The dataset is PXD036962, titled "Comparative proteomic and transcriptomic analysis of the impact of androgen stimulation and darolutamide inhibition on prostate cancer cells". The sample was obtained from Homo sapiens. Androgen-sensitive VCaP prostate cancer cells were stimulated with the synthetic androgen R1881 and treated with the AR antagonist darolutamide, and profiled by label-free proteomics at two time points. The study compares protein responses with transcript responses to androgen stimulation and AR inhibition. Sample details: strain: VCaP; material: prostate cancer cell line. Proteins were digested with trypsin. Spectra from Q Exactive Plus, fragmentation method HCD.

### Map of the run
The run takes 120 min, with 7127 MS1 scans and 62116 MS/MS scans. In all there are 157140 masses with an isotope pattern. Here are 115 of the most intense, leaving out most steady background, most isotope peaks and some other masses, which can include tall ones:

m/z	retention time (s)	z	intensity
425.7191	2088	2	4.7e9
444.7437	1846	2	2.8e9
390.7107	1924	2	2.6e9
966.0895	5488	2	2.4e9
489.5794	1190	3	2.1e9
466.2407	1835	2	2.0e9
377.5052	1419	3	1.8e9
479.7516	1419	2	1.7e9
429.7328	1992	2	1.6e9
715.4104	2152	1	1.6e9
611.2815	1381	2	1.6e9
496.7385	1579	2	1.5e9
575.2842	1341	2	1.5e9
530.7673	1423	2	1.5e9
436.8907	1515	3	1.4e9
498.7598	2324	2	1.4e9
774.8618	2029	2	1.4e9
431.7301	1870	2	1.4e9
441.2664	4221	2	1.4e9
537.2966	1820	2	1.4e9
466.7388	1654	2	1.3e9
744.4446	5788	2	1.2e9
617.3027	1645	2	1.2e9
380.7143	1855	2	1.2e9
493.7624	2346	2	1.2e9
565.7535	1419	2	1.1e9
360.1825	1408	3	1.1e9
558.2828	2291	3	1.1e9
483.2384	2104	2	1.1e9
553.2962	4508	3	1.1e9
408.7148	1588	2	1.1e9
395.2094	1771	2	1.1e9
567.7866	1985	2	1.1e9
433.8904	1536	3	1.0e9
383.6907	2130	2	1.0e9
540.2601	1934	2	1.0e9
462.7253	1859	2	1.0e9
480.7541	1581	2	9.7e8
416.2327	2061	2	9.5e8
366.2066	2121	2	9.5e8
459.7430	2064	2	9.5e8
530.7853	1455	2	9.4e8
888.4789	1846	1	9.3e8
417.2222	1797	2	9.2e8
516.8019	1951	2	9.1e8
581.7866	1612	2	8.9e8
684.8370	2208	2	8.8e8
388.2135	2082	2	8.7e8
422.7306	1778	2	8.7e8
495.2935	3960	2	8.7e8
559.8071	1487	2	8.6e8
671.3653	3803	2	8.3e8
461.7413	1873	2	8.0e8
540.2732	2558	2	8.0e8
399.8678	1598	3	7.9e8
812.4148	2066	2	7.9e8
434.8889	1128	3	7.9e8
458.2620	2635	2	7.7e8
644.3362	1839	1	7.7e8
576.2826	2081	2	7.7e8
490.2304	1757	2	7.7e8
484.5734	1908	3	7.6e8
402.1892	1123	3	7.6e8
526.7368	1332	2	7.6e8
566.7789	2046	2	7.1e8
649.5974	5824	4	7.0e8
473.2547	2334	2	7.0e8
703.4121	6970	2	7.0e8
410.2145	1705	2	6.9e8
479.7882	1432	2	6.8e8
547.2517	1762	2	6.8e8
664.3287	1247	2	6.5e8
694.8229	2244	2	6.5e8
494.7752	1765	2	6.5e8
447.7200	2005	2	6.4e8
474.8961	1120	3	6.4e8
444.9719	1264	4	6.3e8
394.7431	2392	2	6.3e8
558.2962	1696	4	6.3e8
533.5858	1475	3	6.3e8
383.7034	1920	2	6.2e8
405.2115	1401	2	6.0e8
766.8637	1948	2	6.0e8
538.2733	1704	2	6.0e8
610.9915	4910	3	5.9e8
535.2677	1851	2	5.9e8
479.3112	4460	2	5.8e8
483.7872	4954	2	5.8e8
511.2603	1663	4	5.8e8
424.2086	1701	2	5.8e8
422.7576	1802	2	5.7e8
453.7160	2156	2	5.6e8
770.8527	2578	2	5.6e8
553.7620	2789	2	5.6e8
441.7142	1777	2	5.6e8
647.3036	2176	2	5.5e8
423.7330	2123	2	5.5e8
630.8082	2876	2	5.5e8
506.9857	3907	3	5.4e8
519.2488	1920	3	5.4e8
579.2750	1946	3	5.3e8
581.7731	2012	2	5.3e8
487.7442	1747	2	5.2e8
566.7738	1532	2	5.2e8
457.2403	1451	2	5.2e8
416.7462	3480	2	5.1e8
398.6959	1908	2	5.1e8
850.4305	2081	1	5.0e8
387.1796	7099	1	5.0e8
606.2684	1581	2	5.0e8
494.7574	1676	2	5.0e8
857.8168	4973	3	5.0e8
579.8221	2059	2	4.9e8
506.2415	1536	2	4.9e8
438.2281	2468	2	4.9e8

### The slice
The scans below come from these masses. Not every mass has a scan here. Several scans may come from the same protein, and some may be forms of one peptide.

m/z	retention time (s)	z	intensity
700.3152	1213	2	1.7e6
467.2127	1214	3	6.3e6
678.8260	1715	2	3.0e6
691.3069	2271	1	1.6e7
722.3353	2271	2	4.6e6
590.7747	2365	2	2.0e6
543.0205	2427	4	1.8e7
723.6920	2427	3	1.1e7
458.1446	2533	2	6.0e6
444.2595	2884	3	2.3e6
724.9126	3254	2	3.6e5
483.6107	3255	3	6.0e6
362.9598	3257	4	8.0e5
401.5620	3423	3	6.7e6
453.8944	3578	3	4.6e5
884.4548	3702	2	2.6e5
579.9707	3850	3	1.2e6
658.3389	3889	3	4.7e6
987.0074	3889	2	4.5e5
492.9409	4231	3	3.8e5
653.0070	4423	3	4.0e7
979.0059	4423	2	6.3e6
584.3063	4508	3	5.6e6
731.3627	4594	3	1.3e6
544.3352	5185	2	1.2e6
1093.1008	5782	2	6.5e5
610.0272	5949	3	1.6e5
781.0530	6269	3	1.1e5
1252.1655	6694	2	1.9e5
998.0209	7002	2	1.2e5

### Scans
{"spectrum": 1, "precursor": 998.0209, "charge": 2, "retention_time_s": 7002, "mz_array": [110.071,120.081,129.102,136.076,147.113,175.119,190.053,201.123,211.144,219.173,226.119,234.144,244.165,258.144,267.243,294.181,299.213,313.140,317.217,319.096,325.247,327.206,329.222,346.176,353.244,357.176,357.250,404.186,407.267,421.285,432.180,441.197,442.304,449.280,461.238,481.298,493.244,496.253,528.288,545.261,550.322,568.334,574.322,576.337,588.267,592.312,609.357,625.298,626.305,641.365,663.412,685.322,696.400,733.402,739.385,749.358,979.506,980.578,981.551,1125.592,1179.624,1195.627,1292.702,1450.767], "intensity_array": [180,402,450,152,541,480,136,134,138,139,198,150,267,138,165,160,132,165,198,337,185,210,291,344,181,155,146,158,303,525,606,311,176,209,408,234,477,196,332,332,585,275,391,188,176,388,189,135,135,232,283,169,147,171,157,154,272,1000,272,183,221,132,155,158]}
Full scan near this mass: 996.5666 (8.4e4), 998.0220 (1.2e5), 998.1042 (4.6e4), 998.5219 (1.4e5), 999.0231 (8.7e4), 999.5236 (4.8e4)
Peak annotations: y1 = 175.119 | y4 = 496.253 | y9 = 979.506 | y11 = 1179.624 | y12 = 1292.702 | y14 = 1450.767 | b1 = 190.053 | b2 = 319.096 | b3 = 432.180 | b4 = 545.261 | y5-NH3 = 592.312 | b6-H2O = 685.322 | a3 = 404.186 | int SLG = 258.144 | imm F = 120.081
Assignment: [Acetyl]-M[Oxidation]ELLSALSLGELALSFSR (prob. 90%)
From: Trimeric intracellular cation channel type A (TMEM38A, Q9H6F2)

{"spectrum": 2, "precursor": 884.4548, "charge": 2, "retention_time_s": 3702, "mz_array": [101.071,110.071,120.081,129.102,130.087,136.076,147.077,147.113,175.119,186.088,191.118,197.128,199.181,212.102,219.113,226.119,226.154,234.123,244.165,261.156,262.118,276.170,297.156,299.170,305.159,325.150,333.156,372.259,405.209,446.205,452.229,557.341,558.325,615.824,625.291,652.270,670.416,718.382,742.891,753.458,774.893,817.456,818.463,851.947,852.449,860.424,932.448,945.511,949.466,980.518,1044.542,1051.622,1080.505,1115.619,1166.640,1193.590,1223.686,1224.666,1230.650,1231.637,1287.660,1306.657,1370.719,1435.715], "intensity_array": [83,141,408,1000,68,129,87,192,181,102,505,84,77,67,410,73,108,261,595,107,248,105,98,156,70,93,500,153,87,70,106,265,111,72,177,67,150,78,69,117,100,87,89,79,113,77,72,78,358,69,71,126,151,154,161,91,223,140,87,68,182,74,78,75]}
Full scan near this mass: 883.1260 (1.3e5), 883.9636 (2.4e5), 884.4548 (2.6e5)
Peak annotations: y1 = 147.113 | y2 = 244.165 | y3 = 372.259 | y5 = 557.341 | y6 = 670.416 | y7 = 817.456 | y8 = 945.511 | y10 = 1115.619 | y11 = 1230.650 | y11++ = 615.824 | y12 = 1287.660 | y14++ = 774.893 | b2 = 219.113 | b3 = 333.156 | b6 = 652.270 | y1-H2O = 129.102 | y1-NH3 = 130.087 | y2-H2O = 226.154 | y7-CH4SO = 753.458 | y10-CH4SO = 1051.622 | y14-CH4SO++ = 742.891 | a2 = 191.118 | a3 = 305.159 | precursor-CH4SO++ = 851.947 | int GQ = 186.088 | int FN-CO = 234.123 | int FN = 262.118 | int GLQ = 299.170 | int GLQM[Oxidation] = 446.205 | imm Q = 101.071 | imm F = 120.081 | y7 iso1 = 818.463 | precursor-CH4SO++ iso1 = 852.449
Assignment: AFNFGN[Deamidated]GLQM[Oxidation]LGQKPK selected as M+1 (prob. 90%)
From: Fatty acid CoA ligase Acsl3 (ACSL3, O95573)

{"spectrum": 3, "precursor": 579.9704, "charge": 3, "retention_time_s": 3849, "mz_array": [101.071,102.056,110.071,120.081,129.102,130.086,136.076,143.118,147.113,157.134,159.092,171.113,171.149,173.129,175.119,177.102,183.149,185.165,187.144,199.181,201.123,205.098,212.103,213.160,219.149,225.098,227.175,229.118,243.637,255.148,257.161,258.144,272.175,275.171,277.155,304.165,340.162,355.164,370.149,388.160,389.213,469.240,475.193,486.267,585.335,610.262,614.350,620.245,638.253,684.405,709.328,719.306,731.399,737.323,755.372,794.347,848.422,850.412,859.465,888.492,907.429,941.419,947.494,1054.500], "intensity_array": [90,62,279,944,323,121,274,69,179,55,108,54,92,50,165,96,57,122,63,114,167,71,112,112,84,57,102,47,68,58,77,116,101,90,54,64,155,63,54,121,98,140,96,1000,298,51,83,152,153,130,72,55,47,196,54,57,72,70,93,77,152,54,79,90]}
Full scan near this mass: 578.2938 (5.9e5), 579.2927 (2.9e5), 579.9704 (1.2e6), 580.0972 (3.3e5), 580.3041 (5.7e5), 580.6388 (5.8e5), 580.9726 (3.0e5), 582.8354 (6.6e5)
Peak annotations: y1 = 147.113 | y2 = 275.171 | y3 = 389.213 | y4 = 486.267 | y4++ = 243.637 | y5 = 585.335 | y6 = 684.405 | y8 = 888.492 | b3 = 388.160 | b4 = 475.193 | b5 = 638.253 | b6 = 737.323 | b7 = 850.412 | b8 = 907.429 | b9 = 1054.500 | y1-H2O = 129.102 | y1-NH3 = 130.086 | y2-H2O = 257.161 | y2-NH3 = 258.144 | y4-NH3 = 469.240 | b3-H2O = 370.149 | b5-H2O = 620.245 | a5 = 610.262 | a6 = 709.328 | int IG-CO = 143.118 | int IG = 171.113 | int GF-CO = 177.102 | int VI-CO = 185.165 | int GF = 205.098 | int PN = 212.103 | int VI = 213.160 | int HS = 225.098 | int GFV = 304.165 | int PNQ = 340.162 | imm Q = 101.071 | imm H = 110.071 | imm F = 120.081 | imm Y = 136.076
Assignment: SYHSYVIGFVVPNQK (prob. 99%)
From: Fatty acid CoA ligase Acsl3 (ACSL3, O95573)

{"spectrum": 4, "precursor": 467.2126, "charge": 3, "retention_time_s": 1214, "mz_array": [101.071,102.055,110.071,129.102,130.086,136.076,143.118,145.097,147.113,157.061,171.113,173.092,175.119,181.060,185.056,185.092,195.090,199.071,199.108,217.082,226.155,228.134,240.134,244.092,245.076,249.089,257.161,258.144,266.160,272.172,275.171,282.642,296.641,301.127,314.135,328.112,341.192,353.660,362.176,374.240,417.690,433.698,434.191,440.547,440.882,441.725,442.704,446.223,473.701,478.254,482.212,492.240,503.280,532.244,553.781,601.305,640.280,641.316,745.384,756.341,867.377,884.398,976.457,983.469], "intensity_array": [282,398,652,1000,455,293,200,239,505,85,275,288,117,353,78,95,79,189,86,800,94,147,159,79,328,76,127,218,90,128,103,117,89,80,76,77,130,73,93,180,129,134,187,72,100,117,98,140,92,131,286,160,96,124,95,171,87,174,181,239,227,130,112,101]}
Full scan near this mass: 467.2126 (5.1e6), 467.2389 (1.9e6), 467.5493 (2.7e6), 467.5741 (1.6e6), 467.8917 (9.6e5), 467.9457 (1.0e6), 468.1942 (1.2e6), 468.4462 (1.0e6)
Peak annotations: y1 = 147.113 | y3 = 341.192 | y4 = 478.254 | y5 = 641.316 | y6 = 756.341 | y7 = 884.398 | y7++ = 442.704 | y8 = 983.469 | y8++ = 492.240 | b2 = 245.076 | y1-H2O = 129.102 | y1-NH3 = 130.086 | y2-H2O = 266.160 | y7-NH3 = 867.377 | y7-H2O++ = 433.698 | y7-NH3++ = 434.191 | b3-H2O = 328.112 | a2 = 217.082 | imm Q = 101.071 | imm E = 102.055 | imm H = 110.071 | imm Y = 136.076
Assignment: DETAVQDYHGHK (prob. 99%)
From: Prolyl endopeptidase (PREP, P48147)

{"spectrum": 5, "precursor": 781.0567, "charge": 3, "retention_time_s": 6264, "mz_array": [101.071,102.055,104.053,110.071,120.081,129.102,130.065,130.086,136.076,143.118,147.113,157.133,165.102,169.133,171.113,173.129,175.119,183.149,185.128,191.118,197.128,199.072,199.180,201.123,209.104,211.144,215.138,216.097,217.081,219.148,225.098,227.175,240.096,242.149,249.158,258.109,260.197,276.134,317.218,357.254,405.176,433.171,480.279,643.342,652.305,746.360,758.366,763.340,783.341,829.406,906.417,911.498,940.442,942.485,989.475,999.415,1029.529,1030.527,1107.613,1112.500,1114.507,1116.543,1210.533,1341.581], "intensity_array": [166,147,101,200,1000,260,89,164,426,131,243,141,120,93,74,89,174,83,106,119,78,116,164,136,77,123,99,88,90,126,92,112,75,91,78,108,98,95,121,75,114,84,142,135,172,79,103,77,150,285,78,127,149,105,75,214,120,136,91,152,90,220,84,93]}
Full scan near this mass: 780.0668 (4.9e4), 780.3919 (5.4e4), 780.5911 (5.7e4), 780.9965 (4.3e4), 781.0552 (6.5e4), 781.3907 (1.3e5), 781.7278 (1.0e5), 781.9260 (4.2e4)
Peak annotations: y1 = 147.113 | y2 = 260.197 | y3 = 317.218 | y4 = 480.279 | y5 = 643.342 | y6 = 758.366 | y7 = 829.406 | y8 = 942.485 | y9 = 1029.529 | y10 = 1116.543 | b2 = 225.098 | b6 = 652.305 | b7 = 783.341 | b9 = 999.415 | b10 = 1112.500 | y1-H2O = 129.102 | y1-NH3 = 130.086 | imm Q = 101.071 | imm E = 102.055 | imm M = 104.053 | imm H = 110.071 | imm Y = 136.076 | y9 iso1 = 1030.527
Assignment: SHEVQAMSELISSIADYYGIK (prob. 90%)
From: Probable methyltransferase-like protein 25 (METTL25, Q8N6Q8)

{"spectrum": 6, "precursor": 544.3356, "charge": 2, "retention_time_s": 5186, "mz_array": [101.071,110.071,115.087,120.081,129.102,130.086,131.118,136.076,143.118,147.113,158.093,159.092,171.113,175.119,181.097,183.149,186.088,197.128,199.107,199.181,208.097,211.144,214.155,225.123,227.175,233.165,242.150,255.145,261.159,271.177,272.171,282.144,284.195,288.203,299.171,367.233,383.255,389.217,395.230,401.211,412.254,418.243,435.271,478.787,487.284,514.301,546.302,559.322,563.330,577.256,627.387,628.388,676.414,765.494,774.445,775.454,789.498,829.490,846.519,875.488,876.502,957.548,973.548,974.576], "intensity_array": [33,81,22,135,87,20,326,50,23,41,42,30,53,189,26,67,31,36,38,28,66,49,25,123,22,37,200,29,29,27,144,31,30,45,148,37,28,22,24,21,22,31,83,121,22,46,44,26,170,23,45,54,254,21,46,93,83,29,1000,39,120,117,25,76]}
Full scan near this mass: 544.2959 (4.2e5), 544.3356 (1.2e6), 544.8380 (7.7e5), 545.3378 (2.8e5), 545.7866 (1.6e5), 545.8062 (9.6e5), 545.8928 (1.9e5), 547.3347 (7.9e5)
Peak annotations: y1 = 175.119 | y2 = 288.203 | y3 = 435.271 | y4 = 563.330 | y5 = 676.414 | y6 = 789.498 | y7 = 846.519 | y8 = 974.576 | b2 = 242.150 | b3 = 299.171 | b4 = 412.254 | y1-NH3 = 158.093 | y3-NH3 = 418.243 | y4-NH3 = 546.302 | y7-NH3 = 829.490 | y8-NH3 = 957.548 | b2-NH3 = 225.123 | b3-NH3 = 282.144 | b4-NH3 = 395.230 | a2 = 214.155 | a3 = 271.177 | int GL-CO = 143.118 | int GL = 171.113 | int QG = 186.088 | int LL-CO = 199.181 | int LL = 227.175 | int FL-CO = 233.165 | int FL = 261.159 | int GLL = 284.195 | int LQF = 389.217 | imm Q = 101.071 | imm F = 120.081
Assignment: LQGLLQFLR (prob. 99%)
From: Probable methyltransferase-like protein 25 (METTL25, Q8N6Q8)

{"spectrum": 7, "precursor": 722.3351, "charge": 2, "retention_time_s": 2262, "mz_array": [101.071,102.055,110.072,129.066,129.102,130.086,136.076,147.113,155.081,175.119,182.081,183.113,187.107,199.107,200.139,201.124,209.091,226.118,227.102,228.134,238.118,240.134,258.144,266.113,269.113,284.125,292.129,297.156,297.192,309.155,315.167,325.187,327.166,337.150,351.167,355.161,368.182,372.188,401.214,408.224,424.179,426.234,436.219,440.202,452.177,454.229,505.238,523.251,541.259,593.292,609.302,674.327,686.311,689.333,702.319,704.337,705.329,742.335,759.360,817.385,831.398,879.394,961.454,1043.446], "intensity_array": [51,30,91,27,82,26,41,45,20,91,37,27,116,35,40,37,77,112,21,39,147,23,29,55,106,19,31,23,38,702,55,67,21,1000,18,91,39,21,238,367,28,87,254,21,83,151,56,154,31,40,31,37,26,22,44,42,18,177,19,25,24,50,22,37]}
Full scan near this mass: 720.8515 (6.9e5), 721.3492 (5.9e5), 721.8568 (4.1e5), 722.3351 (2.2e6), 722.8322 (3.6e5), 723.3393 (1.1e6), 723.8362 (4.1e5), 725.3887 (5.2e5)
Peak annotations: y1 = 175.119 | y3 = 401.214 | y6 = 742.335 | y7 = 879.394 | y7++ = 440.202 | y10++ = 609.302 | b4 = 452.177 | b6 = 702.319 | b9 = 1043.446 | a4 = 424.179 | a6 = 674.327 | imm Q = 101.071 | imm E = 102.055 | imm H = 110.072
Assignment: [Gln->pyro-Glu]-QDPQLHPEDPER (prob. 90%)
From: Large ribosomal subunit protein bL28m (MRPL28, Q13084)

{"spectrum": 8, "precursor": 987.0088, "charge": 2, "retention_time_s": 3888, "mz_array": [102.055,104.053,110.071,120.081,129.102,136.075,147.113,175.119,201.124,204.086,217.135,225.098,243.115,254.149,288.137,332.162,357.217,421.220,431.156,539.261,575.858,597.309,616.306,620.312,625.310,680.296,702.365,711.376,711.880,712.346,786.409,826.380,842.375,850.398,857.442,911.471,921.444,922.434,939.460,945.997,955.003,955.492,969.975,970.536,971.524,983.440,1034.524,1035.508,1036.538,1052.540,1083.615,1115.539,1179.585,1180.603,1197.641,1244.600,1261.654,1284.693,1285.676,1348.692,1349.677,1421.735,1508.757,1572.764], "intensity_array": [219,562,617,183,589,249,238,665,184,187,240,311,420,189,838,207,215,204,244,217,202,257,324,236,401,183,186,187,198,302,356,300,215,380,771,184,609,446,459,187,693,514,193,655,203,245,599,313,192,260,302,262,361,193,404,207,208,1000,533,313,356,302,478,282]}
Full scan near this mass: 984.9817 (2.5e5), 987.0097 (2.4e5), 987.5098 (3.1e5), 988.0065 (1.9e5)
Peak annotations: y1 = 175.119 | y6 = 680.296 | y8 = 850.398 | y9 = 921.444 | y10 = 1034.524 | y12 = 1261.654 | y13 = 1348.692 | y15 = 1572.764 | b3 = 288.137 | b6 = 625.310 | b7 = 712.346 | b8 = 826.380 | b9 = 939.460 | b10 = 1052.540 | b12 = 1180.603 | y8-CH4SO = 786.409 | y9-CH4SO = 857.442 | y11-CH4SO = 1083.615 | y12-NH3 = 1244.600 | y14-CH4SO = 1421.735 | b9-NH3 = 922.434 | b10-NH3 = 1035.508 | a2 = 129.102 | a9 = 911.471 | precursor-CH4SO++ = 955.003 | int MIS = 332.162 | imm E = 102.055 | imm M = 104.053 | imm H = 110.071
Assignment: GVMISHSNIIAGITGM[Oxidation]AER (prob. 90%)
From: Fatty acid CoA ligase Acsl3 (ACSL3, O95573)

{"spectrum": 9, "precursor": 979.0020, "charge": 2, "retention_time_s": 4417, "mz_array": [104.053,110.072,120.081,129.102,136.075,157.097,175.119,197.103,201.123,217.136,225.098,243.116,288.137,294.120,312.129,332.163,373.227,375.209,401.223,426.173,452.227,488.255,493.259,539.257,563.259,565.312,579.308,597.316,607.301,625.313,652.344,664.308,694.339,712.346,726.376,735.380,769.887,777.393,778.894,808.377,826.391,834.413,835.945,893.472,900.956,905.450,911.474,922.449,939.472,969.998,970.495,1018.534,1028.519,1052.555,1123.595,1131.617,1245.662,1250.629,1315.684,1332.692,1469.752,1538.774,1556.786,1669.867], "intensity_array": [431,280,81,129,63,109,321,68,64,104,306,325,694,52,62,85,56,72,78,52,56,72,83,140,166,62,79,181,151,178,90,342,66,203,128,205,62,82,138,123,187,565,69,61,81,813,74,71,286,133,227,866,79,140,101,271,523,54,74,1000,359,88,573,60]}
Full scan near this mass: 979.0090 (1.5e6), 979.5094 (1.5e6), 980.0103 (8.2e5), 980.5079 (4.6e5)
Relative to scan 8, this peptide measures about 16.01 Da lighter. The peaks in common include that scan's b3, b6, b7, b8, b9, b10 and y1. Moved by the same mass: scan 8's y9 to 905.450, y12 to 1245.662, y13 to 1332.692.
Peak annotations: y1 = 175.119 | y5 = 563.259 | y6 = 664.308 | y7 = 777.393 | y8 = 834.413 | y9 = 905.450 | y10 = 1018.534 | y11 = 1131.617 | y12 = 1245.662 | y13 = 1332.692 | y14 = 1469.752 | y14++ = 735.380 | y15 = 1556.786 | y15++ = 778.894 | y16 = 1669.867 | y17++ = 900.956 | b2 = 157.097 | b3 = 288.137 | b4 = 401.223 | b5 = 488.255 | b6 = 625.313 | b7 = 712.346 | b8 = 826.391 | b9 = 939.472 | b10 = 1052.555 | b11 = 1123.595 | y15-H2O = 1538.774 | y15-H2O++ = 769.887 | b6-H2O = 607.301 | b7-H2O = 694.339 | b8-H2O = 808.377 | b9-NH3 = 922.449 | a2 = 129.102 | a4 = 373.227 | a6 = 597.316 | a9 = 911.474 | precursor-H2O++ = 969.998 | precursor-NH3++ = 970.495 | int SH-CO = 197.103 | int IS = 201.123 | int SH = 225.098 | int SHS-H2O = 294.120 | int SHS = 312.129 | int MIS = 332.163 | int SHSN = 426.173 | int HSNI = 452.227 | imm M = 104.053 | imm H = 110.072
Assignment: GVMISHSNIIAGITGMAER (prob. 99%)
From: Fatty acid CoA ligase Acsl3 (ACSL3, O95573)

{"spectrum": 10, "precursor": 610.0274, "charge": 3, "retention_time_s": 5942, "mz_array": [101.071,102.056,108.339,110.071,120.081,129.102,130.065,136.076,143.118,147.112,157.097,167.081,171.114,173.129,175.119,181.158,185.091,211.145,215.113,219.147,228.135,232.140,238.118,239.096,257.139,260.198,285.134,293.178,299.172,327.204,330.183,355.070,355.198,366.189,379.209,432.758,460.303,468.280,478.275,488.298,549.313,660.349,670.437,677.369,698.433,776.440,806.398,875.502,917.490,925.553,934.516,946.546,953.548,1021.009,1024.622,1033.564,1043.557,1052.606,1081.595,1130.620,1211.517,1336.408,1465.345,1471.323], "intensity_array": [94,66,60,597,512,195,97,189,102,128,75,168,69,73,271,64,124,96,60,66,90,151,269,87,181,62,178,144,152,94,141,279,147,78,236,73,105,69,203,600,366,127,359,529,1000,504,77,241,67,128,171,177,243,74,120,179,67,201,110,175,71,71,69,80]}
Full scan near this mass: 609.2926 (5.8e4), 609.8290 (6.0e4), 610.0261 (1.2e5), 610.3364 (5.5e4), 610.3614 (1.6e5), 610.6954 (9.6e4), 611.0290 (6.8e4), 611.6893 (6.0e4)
Peak annotations: y1 = 175.119 | y2 = 232.140 | y3 = 379.209 | y4 = 478.275 | y5 = 549.313 | y6 = 677.369 | y7 = 776.440 | y8 = 875.502 | y9 = 946.546 | y10 = 1033.564 | y11 = 1130.620 | b4 = 488.298 | b5++ = 293.178 | b6 = 698.433 | b9 = 953.548 | b10 = 1052.606 | y2-NH3 = 215.113 | y6-NH3 = 660.349 | b8-H2O++ = 432.758 | b9-H2O++ = 468.280 | a4 = 460.303 | a6 = 670.437 | a9 = 925.553 | a10 = 1024.622 | int AV-CO = 143.118 | int PS-CO = 157.097 | int PS-H2O = 167.081 | int AV = 171.114 | int PS = 185.091 | int IP = 211.145 | int VQ = 228.135 | int VQA = 299.172 | int VVQ = 327.204 | int PSAV = 355.198 | imm Q = 101.071 | imm F = 120.081
Assignment: RAFIPLPSAVVQAVFGR (prob. 99%)
From: Epimerase family protein SDR39U1 (SDR39U1, Q9NRG7)

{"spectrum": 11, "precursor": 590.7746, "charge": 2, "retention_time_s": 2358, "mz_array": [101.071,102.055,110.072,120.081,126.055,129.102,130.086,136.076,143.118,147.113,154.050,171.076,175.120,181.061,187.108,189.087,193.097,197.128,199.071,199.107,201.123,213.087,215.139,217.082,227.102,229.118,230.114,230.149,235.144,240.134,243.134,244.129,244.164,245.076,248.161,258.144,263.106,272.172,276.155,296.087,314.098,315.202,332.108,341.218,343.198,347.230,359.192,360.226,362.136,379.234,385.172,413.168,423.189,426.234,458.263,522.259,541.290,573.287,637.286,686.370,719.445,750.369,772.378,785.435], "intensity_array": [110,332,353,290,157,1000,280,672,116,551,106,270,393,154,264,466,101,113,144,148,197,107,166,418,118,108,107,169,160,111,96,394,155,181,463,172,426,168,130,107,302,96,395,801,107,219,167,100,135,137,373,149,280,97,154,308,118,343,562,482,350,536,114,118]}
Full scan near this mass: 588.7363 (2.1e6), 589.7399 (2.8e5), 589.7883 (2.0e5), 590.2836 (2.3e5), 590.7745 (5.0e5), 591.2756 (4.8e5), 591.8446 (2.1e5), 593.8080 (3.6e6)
Peak annotations: y1 = 147.113 | y2 = 276.155 | y3 = 423.189 | y4 = 522.259 | y5 = 637.286 | y6 = 750.369 | b2 = 217.082 | b3 = 332.108 | y1-H2O = 129.102 | y1-NH3 = 130.086 | y2-H2O = 258.144 | y3-CH4SO = 359.192 | y4-CH4SO = 458.263 | y5-CH4SO = 573.287 | y6-CH4SO = 686.370 | y7-CH4SO = 785.435 | b2-H2O = 199.071 | b3-H2O = 314.098 | b4-H2O = 413.168 | a1 = 102.055 | a2 = 189.087 | int DVM[Oxidation] = 362.136
Assignment: ESDVIDVM[Oxidation]EK (prob. 99%)
From: Sorbin and SH3 domain-containing protein 2 (SORBS2, O94875)

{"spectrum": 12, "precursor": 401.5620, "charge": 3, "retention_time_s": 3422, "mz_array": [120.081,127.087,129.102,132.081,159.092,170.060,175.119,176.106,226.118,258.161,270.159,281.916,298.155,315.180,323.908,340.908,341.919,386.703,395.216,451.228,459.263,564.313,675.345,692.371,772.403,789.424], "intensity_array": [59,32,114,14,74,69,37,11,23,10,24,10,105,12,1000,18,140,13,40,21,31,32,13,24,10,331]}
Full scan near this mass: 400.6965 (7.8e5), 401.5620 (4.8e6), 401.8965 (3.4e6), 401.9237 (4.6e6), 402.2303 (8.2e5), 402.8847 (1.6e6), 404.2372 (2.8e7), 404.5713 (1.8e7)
Peak annotations: y1 = 175.119 | y3 = 451.228 | y3++ = 226.118 | y4 = 564.313 | y5 = 692.371 | y6 = 789.424 | y6++ = 395.216 | y7++ = 459.263 | y5-NH3 = 675.345 | y6-NH3 = 772.403 | y6-NH3++ = 386.703 | a2 = 258.161 | imm F = 120.081 | imm W = 159.092
Assignment: VWKPQLFER (prob. 99%)
From: Large ribosomal subunit protein bL28m (MRPL28, Q13084)

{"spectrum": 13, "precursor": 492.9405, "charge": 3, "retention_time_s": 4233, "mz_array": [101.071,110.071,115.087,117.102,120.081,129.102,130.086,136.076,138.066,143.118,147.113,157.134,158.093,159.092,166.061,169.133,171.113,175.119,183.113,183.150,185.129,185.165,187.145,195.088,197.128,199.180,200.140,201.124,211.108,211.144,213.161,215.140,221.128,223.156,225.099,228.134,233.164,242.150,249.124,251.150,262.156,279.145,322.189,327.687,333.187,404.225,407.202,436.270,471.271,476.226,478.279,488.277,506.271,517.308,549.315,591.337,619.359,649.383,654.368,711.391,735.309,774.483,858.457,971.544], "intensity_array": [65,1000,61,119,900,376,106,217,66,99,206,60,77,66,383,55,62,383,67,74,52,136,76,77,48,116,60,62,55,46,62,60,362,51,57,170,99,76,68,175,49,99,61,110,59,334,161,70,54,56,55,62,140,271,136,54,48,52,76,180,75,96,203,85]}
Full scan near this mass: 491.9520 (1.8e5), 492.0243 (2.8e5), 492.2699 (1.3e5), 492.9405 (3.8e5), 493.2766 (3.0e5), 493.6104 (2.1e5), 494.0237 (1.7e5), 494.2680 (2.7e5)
Peak annotations: y1 = 175.119 | y3 = 333.187 | y4 = 404.225 | y5 = 517.308 | y6 = 654.368 | y6++ = 327.687 | y7 = 711.391 | y8 = 858.457 | y9 = 971.544 | b1 = 166.061 | b2 = 279.145 | b3 = 407.202 | b4 = 506.271 | b5 = 619.359 | y1-NH3 = 158.093 | a1 = 138.066 | a2 = 251.150 | a4 = 478.279 | int LA-CO = 157.134 | int LA = 185.129 | int VI-CO = 185.165 | int GH = 195.088 | int QV-CO = 200.140 | int VI = 213.161 | int QV = 228.134 | int LQ = 242.150 | int HLA = 322.189 | imm Q = 101.071 | imm H = 110.071 | imm F = 120.081
Assignment: [Formyl]-HLQVIFGHLAASR (prob. 85%)
From: Ubiquitin carboxyl-terminal hydrolase 9X (USP9X, Q93008)

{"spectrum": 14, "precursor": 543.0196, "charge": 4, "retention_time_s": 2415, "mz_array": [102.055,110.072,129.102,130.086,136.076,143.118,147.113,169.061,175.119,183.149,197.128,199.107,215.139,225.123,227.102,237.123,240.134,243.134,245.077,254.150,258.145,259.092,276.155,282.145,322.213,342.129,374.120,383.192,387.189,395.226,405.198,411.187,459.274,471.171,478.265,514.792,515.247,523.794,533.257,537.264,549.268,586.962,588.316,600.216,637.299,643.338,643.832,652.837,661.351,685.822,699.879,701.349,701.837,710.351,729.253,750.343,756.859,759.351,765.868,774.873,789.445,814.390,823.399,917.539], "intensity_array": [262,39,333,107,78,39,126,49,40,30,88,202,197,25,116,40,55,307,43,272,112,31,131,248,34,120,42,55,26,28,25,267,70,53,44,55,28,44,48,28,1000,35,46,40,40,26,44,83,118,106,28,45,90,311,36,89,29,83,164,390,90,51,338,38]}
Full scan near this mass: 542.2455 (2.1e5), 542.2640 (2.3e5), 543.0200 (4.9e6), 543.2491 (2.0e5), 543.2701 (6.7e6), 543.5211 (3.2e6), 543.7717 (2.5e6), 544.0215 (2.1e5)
Peak annotations: y1 = 147.113 | y2 = 276.155 | b2++ = 129.102 | b6+++ = 215.139 | b10++ = 523.794 | b11++ = 588.316 | b12++ = 652.837 | y1-NH3 = 130.086 | y2-H2O = 258.145 | b10-H2O++ = 514.792 | b12-H2O++ = 643.832 | imm E = 102.055 | imm Y = 136.076
Assignment: KKAALMFANAEEEFFYEK selected as M+3 (prob. 85%)
From: BRCA2 and CDKN1A-interacting protein (BCCIP, Q9P287)

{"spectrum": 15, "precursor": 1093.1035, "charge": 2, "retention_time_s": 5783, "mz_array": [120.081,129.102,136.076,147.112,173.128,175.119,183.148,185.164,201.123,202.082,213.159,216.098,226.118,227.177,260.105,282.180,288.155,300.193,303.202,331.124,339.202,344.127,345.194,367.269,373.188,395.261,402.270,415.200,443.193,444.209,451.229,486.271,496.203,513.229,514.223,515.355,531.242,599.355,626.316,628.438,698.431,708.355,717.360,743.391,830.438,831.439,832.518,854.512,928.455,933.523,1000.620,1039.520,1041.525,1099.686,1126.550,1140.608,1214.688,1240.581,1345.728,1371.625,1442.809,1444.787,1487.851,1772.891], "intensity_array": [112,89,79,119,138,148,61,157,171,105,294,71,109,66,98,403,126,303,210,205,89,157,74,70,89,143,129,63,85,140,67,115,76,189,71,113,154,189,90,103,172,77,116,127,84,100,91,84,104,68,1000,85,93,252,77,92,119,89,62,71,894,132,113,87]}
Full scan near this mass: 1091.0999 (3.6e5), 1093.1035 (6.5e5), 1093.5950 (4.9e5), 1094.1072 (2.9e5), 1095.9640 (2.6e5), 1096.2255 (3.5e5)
Peak annotations: y1 = 147.112 | y3 = 303.202 | y4 = 402.270 | y5 = 515.355 | y6 = 628.438 | y10 = 1000.620 | y11 = 1099.686 | y14 = 1442.809 | b2 = 213.159 | b3 = 300.193 | b7 = 743.391 | y1-H2O = 129.102 | b3-H2O = 282.180 | b4-H2O = 395.261 | a2 = 185.164 | int SI-CO = 173.128 | int SI = 201.123 | int SN = 202.082 | int PAG = 226.118 | int LL = 227.177 | int SIS = 288.155 | int SNE = 331.124 | int PMD = 344.127 | int PAGF = 373.188 | int PMDV = 443.193 | int ISNE = 444.209 | int PAGFL = 486.271 | int PAGFLL = 599.355 | imm F = 120.081
Assignment: LVSISNEPMDVPAGFLLVGVK (prob. 99%)
From: Protein GREB1 (GREB1, Q4ZG55)

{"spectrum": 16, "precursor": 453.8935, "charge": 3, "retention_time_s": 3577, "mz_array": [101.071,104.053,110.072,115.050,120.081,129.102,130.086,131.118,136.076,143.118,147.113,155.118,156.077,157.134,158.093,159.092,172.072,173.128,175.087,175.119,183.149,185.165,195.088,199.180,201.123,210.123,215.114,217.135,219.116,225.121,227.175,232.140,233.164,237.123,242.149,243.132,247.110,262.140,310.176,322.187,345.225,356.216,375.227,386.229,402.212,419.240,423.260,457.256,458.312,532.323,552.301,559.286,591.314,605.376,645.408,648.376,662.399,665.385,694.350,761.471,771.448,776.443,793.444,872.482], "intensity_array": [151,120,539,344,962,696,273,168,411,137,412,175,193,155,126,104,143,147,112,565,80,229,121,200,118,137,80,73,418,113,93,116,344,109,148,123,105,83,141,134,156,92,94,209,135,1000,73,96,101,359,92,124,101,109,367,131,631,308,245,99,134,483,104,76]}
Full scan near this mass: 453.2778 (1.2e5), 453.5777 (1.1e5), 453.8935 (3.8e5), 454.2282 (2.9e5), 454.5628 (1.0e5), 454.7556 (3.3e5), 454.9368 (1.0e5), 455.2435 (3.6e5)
Peak annotations: y1 = 175.119 | y2 = 322.187 | y3 = 419.240 | y3++ = 210.123 | y4 = 532.323 | y5 = 645.408 | y6 = 776.443 | y7++ = 457.256 | y9++ = 559.286 | b2 = 115.050 | b3 = 172.072 | y1-NH3 = 158.093 | y3-NH3 = 402.212 | imm M = 104.053 | imm H = 110.072 | imm F = 120.081
Assignment: GGGAM[Oxidation]GHMLLPFR (prob. 98%)
From: Epimerase family protein SDR39U1 (SDR39U1, Q9NRG7)

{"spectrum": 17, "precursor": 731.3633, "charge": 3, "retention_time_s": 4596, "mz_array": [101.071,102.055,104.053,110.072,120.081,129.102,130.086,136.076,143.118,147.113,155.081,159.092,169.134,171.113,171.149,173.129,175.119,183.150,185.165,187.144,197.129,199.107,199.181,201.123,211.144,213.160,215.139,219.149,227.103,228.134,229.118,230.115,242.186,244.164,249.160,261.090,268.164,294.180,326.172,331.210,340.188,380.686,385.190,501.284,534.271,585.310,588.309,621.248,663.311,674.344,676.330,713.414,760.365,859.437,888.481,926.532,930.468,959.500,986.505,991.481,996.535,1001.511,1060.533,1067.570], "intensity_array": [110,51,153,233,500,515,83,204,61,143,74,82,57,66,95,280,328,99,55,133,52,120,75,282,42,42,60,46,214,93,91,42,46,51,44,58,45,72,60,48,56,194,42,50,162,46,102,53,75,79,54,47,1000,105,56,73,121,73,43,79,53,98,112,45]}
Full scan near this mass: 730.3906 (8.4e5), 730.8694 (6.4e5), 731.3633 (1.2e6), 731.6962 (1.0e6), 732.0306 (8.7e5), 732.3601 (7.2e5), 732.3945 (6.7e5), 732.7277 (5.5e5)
Peak annotations: y1 = 175.119 | y4 = 534.271 | y5 = 663.311 | y6 = 760.365 | y6++ = 380.686 | y7 = 859.437 | y8 = 930.468 | y9 = 1001.511 | b6 = 621.248 | b10 = 1060.533 | b10-CH4SO = 996.535 | int AVP = 268.164 | int VPE = 326.172 | int PEI = 340.188 | int PTLMAA = 585.310 | imm E = 102.055 | imm M = 104.053
Assignment: GDTSM[Oxidation]LKPTLMAAVPEIMDR (prob. 85%)
From: Fatty acid CoA ligase Acsl3 (ACSL3, O95573)

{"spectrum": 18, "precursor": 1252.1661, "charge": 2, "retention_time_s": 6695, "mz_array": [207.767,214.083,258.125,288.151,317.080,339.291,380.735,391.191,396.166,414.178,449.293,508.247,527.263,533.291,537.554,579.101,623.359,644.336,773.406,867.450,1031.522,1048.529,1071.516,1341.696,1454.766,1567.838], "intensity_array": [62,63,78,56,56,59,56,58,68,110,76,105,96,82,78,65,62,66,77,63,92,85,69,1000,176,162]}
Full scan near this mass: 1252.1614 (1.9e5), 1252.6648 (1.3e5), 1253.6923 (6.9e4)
Peak annotations: y4 = 533.291 | y8 = 1031.522 | y11 = 1341.696 | y12 = 1454.766 | y13 = 1567.838 | b2 = 258.125 | b6 = 644.336 | b9 = 1048.529 | b4-H2O = 414.178 | b5-H2O = 527.263 | int SSI = 288.151
Assignment: AWSSIVYQLIPNVQQLEMNLR selected as M+1 (prob. 90%)
From: Ras-related GTP-binding protein A (RRAGA, Q7L523) (or a close relative)

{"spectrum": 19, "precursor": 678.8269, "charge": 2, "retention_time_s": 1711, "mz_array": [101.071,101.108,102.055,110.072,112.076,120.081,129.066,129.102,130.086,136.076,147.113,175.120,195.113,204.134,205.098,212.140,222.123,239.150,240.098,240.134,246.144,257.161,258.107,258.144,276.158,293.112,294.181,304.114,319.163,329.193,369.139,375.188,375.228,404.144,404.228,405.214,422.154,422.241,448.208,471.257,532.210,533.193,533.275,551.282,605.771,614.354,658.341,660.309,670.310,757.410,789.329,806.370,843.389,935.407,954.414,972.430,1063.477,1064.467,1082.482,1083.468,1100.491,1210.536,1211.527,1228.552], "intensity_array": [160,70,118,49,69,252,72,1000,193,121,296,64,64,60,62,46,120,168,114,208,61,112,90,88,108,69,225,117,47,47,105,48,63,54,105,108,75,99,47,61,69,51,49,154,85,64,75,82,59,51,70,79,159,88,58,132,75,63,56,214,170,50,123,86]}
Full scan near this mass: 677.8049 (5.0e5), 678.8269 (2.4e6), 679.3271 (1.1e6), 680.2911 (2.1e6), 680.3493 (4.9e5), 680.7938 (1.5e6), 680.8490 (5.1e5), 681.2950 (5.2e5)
Peak annotations: y1 = 147.113 | y2 = 294.181 | y3 = 422.241 | y4 = 551.282 | y6 = 843.389 | y7 = 972.430 | y8 = 1100.491 | y9 = 1228.552 | b2 = 257.161 | b6 = 806.370 | b7 = 935.407 | b8 = 1063.477 | b9 = 1210.536 | b9++ = 605.771 | y1-H2O = 129.102 | y1-NH3 = 130.086 | y3-H2O = 404.228 | y3-NH3 = 405.214 | y4-H2O = 533.275 | y7-H2O = 954.414 | y8-H2O = 1082.482 | y8-NH3 = 1083.468 | y9-NH3 = 1211.527 | b2-H2O = 239.150 | b2-NH3 = 240.134 | a1 = 101.108 | precursor-NH3++ = 670.310 | int QE-H2O = 240.098 | int QE = 258.107 | int EY = 293.112 | int EYE-H2O = 404.144 | int EYE = 422.154 | imm Q = 101.071 | imm E = 102.055 | imm F = 120.081 | imm Y = 136.076
Assignment: KQQEYEEQFK (prob. 99%)
From: PSME3-interacting protein (PSME3IP1, Q9GZU8)

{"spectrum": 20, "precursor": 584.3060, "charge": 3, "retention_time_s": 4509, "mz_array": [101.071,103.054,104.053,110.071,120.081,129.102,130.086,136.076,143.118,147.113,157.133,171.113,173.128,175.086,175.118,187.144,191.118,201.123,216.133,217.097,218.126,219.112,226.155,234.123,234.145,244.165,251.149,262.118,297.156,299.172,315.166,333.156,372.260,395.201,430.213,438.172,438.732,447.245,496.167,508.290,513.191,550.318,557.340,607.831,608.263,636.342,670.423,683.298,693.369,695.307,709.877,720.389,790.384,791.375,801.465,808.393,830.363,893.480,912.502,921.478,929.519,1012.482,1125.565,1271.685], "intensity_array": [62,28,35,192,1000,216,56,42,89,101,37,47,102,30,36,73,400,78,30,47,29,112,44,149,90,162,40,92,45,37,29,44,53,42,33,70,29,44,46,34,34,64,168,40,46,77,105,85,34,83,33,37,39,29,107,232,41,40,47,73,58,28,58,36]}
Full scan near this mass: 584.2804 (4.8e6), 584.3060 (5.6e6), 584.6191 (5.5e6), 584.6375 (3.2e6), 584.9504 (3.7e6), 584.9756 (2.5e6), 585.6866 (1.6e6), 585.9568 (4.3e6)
Peak annotations: y1 = 147.113 | y2 = 244.165 | y3 = 372.260 | y5 = 557.340 | y6 = 670.423 | y7 = 801.465 | y8 = 929.519 | y10++ = 550.318 | y11++ = 607.831 | y12 = 1271.685 | y12++ = 636.342 | y13++ = 709.877 | b2 = 219.112 | b3 = 333.156 | y1-H2O = 129.102 | y1-NH3 = 130.086 | y2-H2O = 226.155 | y8-NH3 = 912.502 | a2 = 191.118 | int GL-CO = 143.118 | int GL = 171.113 | int FN-CO = 234.123 | int FN = 262.118 | int GLQ = 299.172 | int GLQM = 430.213 | imm Q = 101.071 | imm M = 104.053 | imm F = 120.081
Assignment: AFNFGN[Deamidated]GLQMLGQKPK (prob. 99%)
From: Fatty acid CoA ligase Acsl3 (ACSL3, O95573)

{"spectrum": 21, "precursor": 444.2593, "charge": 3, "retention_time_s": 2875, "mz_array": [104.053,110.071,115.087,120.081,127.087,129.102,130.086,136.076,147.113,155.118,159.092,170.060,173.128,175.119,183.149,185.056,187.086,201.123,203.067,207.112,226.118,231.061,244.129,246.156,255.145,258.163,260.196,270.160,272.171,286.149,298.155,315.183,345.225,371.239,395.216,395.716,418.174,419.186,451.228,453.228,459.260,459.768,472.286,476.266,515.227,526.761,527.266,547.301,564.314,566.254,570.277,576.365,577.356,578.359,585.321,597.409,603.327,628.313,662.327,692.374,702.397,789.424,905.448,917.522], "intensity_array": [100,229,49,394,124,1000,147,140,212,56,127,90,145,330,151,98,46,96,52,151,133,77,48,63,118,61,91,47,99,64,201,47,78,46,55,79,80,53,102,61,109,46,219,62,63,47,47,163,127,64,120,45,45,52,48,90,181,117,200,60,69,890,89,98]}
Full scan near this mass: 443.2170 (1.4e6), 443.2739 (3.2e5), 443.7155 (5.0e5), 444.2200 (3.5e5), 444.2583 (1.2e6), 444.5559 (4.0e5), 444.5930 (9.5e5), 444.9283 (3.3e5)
Relative to scan 12, this peptide measures about 128.09 Da heavier. The peaks in common include scan 12's y1, y3, y3++, y4, y5, y6, y6++ and y7++.
Peak annotations: y1 = 175.119 | y3 = 451.228 | y3++ = 226.118 | y4 = 564.314 | y5 = 692.374 | y6 = 789.424 | y6++ = 395.216 | y7 = 917.522 | y7++ = 459.260 | y2-H2O = 286.149 | imm F = 120.081 | imm W = 159.092
Assignment: KVWKPQLFER (prob. 98%)
From: Large ribosomal subunit protein bL28m (MRPL28, Q13084)

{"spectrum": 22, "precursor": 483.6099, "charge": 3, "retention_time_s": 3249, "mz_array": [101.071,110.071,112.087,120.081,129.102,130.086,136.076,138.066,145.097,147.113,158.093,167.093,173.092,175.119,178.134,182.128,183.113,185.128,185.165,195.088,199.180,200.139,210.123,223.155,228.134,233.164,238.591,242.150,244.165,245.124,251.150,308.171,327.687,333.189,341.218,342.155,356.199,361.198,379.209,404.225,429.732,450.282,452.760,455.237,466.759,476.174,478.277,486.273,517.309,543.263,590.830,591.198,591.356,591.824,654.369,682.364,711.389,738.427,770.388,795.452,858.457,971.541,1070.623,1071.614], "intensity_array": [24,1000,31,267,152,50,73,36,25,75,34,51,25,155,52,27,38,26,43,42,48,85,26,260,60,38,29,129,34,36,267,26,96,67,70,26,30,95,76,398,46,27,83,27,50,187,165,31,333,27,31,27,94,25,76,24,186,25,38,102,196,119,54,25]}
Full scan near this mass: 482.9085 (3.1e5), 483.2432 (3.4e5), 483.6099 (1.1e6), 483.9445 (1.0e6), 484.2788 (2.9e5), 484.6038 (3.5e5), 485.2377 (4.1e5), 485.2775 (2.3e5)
Against scan 13, the neutral mass is about 27.99 Da lighter. The peaks in common include that scan's y3, y4, y5, y6, y6++, y7, y8 and y9. Shifted by that mass: scan 13's b2 to 251.150, b3 to 379.209, b4 to 478.277, b5 to 591.356.
Peak annotations: y1 = 175.119 | y3 = 333.189 | y4 = 404.225 | y5 = 517.309 | y6 = 654.369 | y6++ = 327.687 | y7 = 711.389 | y7++ = 356.199 | y8 = 858.457 | y8++ = 429.732 | y9 = 971.541 | y9++ = 486.273 | b2 = 251.150 | b3 = 379.209 | b4 = 478.277 | b5 = 591.356 | b6 = 738.427 | b7 = 795.452 | b8++ = 466.759 | y1-NH3 = 158.093 | y2-NH3 = 245.124 | y11-H2O++ = 590.830 | b3-H2O = 361.198 | a2 = 223.155 | a4 = 450.282 | int GH-CO = 167.093 | int LA = 185.128 | int GH = 195.088 | int QV-CO = 200.139 | int QV = 228.134 | int LQ = 242.150 | int GHL = 308.171 | int LQV = 341.218 | int FGH = 342.155 | int IFGH = 455.237 | imm Q = 101.071 | imm H = 110.071 | imm R-NH3 = 112.087 | imm F = 120.081
Assignment: HLQVIFGHLAASR (prob. 99%)
From: Ubiquitin carboxyl-terminal hydrolase 9X (USP9X, Q93008)

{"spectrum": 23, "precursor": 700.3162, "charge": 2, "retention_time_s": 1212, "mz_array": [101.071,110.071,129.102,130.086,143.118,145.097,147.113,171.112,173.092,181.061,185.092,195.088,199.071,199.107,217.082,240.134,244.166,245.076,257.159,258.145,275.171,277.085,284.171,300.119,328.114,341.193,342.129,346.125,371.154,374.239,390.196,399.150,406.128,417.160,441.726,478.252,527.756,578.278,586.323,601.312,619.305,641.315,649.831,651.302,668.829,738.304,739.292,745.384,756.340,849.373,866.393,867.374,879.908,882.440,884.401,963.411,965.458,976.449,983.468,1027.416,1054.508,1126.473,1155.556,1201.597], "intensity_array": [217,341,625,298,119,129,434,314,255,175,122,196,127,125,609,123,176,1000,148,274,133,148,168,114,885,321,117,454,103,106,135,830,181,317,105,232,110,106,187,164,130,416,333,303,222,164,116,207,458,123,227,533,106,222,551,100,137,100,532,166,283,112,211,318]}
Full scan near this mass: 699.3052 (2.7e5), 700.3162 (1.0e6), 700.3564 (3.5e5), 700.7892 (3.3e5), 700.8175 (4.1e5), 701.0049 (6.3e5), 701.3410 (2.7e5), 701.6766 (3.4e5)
Same neutral mass as scan 4, in a different charge state and at about the same time. Shared peaks include scan 4's b2, y1, y3, y4, y5, y6, y7 and y8.
Peak annotations: y1 = 147.113 | y2 = 284.171 | y3 = 341.193 | y4 = 478.252 | y5 = 641.315 | y6 = 756.340 | y7 = 884.401 | y8 = 983.468 | y9 = 1054.508 | y9++ = 527.756 | y10 = 1155.556 | y10++ = 578.278 | b2 = 245.076 | b3 = 346.125 | b4 = 417.160 | y1-H2O = 129.102 | y1-NH3 = 130.086 | y7-H2O = 866.393 | y7-NH3 = 867.374 | y8-H2O = 965.458 | b3-H2O = 328.114 | b4-H2O = 399.150 | a2 = 217.082 | int AV-CO = 143.118 | int TA-CO = 145.097 | int AV = 171.112 | int TA = 173.092 | int HG = 195.088 | imm Q = 101.071 | imm H = 110.071
Assignment: DETAVQDYHGHK (prob. 99%)
From: Prolyl endopeptidase (PREP, P48147)
Apparently also in the isolation window: M[Oxidation]EELHNQEVQK (2+, m/z 700.83): y2 = 275.171 | b2 = 277.085 | y3 = 374.239 | b3 = 406.128 | y6 = 745.384 | y7 = 882.440 | b8 = 1027.416

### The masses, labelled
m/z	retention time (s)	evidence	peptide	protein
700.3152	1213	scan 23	DETAVQDYHGHK	PREP
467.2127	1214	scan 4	DETAVQDYHGHK	PREP
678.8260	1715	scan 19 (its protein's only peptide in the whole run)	KQQEYEEQFK	PSME3IP1 (rests on one peptide)
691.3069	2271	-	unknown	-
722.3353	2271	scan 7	[Gln->pyro-Glu]-QDPQLHPEDPER	MRPL28
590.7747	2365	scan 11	ESDVIDVM[Oxidation]EK	SORBS2
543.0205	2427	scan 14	KKAALMFANAEEEFFYEK selected as M+3	BCCIP
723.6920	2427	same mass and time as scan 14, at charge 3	KKAALMFANAEEEFFYEK selected as M+3	BCCIP
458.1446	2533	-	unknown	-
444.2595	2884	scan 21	KVWKPQLFER	MRPL28
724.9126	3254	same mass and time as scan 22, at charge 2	HLQVIFGHLAASR	USP9X
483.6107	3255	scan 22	HLQVIFGHLAASR	USP9X
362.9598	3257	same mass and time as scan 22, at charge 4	HLQVIFGHLAASR	USP9X
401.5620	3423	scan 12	VWKPQLFER	MRPL28
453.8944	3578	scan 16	GGGAM[Oxidation]GHMLLPFR	SDR39U1
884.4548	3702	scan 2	AFNFGN[Deamidated]GLQM[Oxidation]LGQKPK selected as M+1	ACSL3
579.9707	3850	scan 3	SYHSYVIGFVVPNQK	ACSL3
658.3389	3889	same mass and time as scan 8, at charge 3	GVMISHSNIIAGITGM[Oxidation]AER	ACSL3
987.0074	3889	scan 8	GVMISHSNIIAGITGM[Oxidation]AER	ACSL3
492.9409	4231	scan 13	[Formyl]-HLQVIFGHLAASR	USP9X
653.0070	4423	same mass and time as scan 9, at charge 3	GVMISHSNIIAGITGMAER	ACSL3
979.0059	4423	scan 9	GVMISHSNIIAGITGMAER	ACSL3
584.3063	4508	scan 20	AFNFGN[Deamidated]GLQMLGQKPK	ACSL3
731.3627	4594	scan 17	GDTSM[Oxidation]LKPTLMAAVPEIMDR	ACSL3
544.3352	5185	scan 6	LQGLLQFLR	METTL25
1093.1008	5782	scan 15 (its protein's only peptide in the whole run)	LVSISNEPMDVPAGFLLVGVK	GREB1 (rests on one peptide)
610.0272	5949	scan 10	RAFIPLPSAVVQAVFGR	SDR39U1
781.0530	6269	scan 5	SHEVQAMSELISSIADYYGIK	METTL25
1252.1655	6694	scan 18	AWSSIVYQLIPNVQQLEMNLR selected as M+1	RRAGA (or a close relative)
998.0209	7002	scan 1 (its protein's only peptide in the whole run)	[Acetyl]-M[Oxidation]ELLSALSLGELALSFSR	TMEM38A (rests on one peptide)

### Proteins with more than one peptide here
- Scans 2, 3, 8, 9, 17 and 20: 4 peptides of Fatty acid CoA ligase Acsl3 (ACSL3, O95573). These scans cover residues 144-159, 296-314, 370-389 and 616-630 of its 720 residues.
- Scans 5 and 6: 2 peptides of Probable methyltransferase-like protein 25 (METTL25, Q8N6Q8). These scans cover residues 20-28 and 156-176 of its 603 residues.
- Scans 7, 12 and 21: 3 peptides of Large ribosomal subunit protein bL28m (MRPL28, Q13084). These scans cover residues 103-112 and 172-183 of its 256 residues.
- Scans 10 and 16: 2 peptides of Epimerase family protein SDR39U1 (SDR39U1, Q9NRG7). These scans cover residues 164-176 and 239-255 of its 293 residues.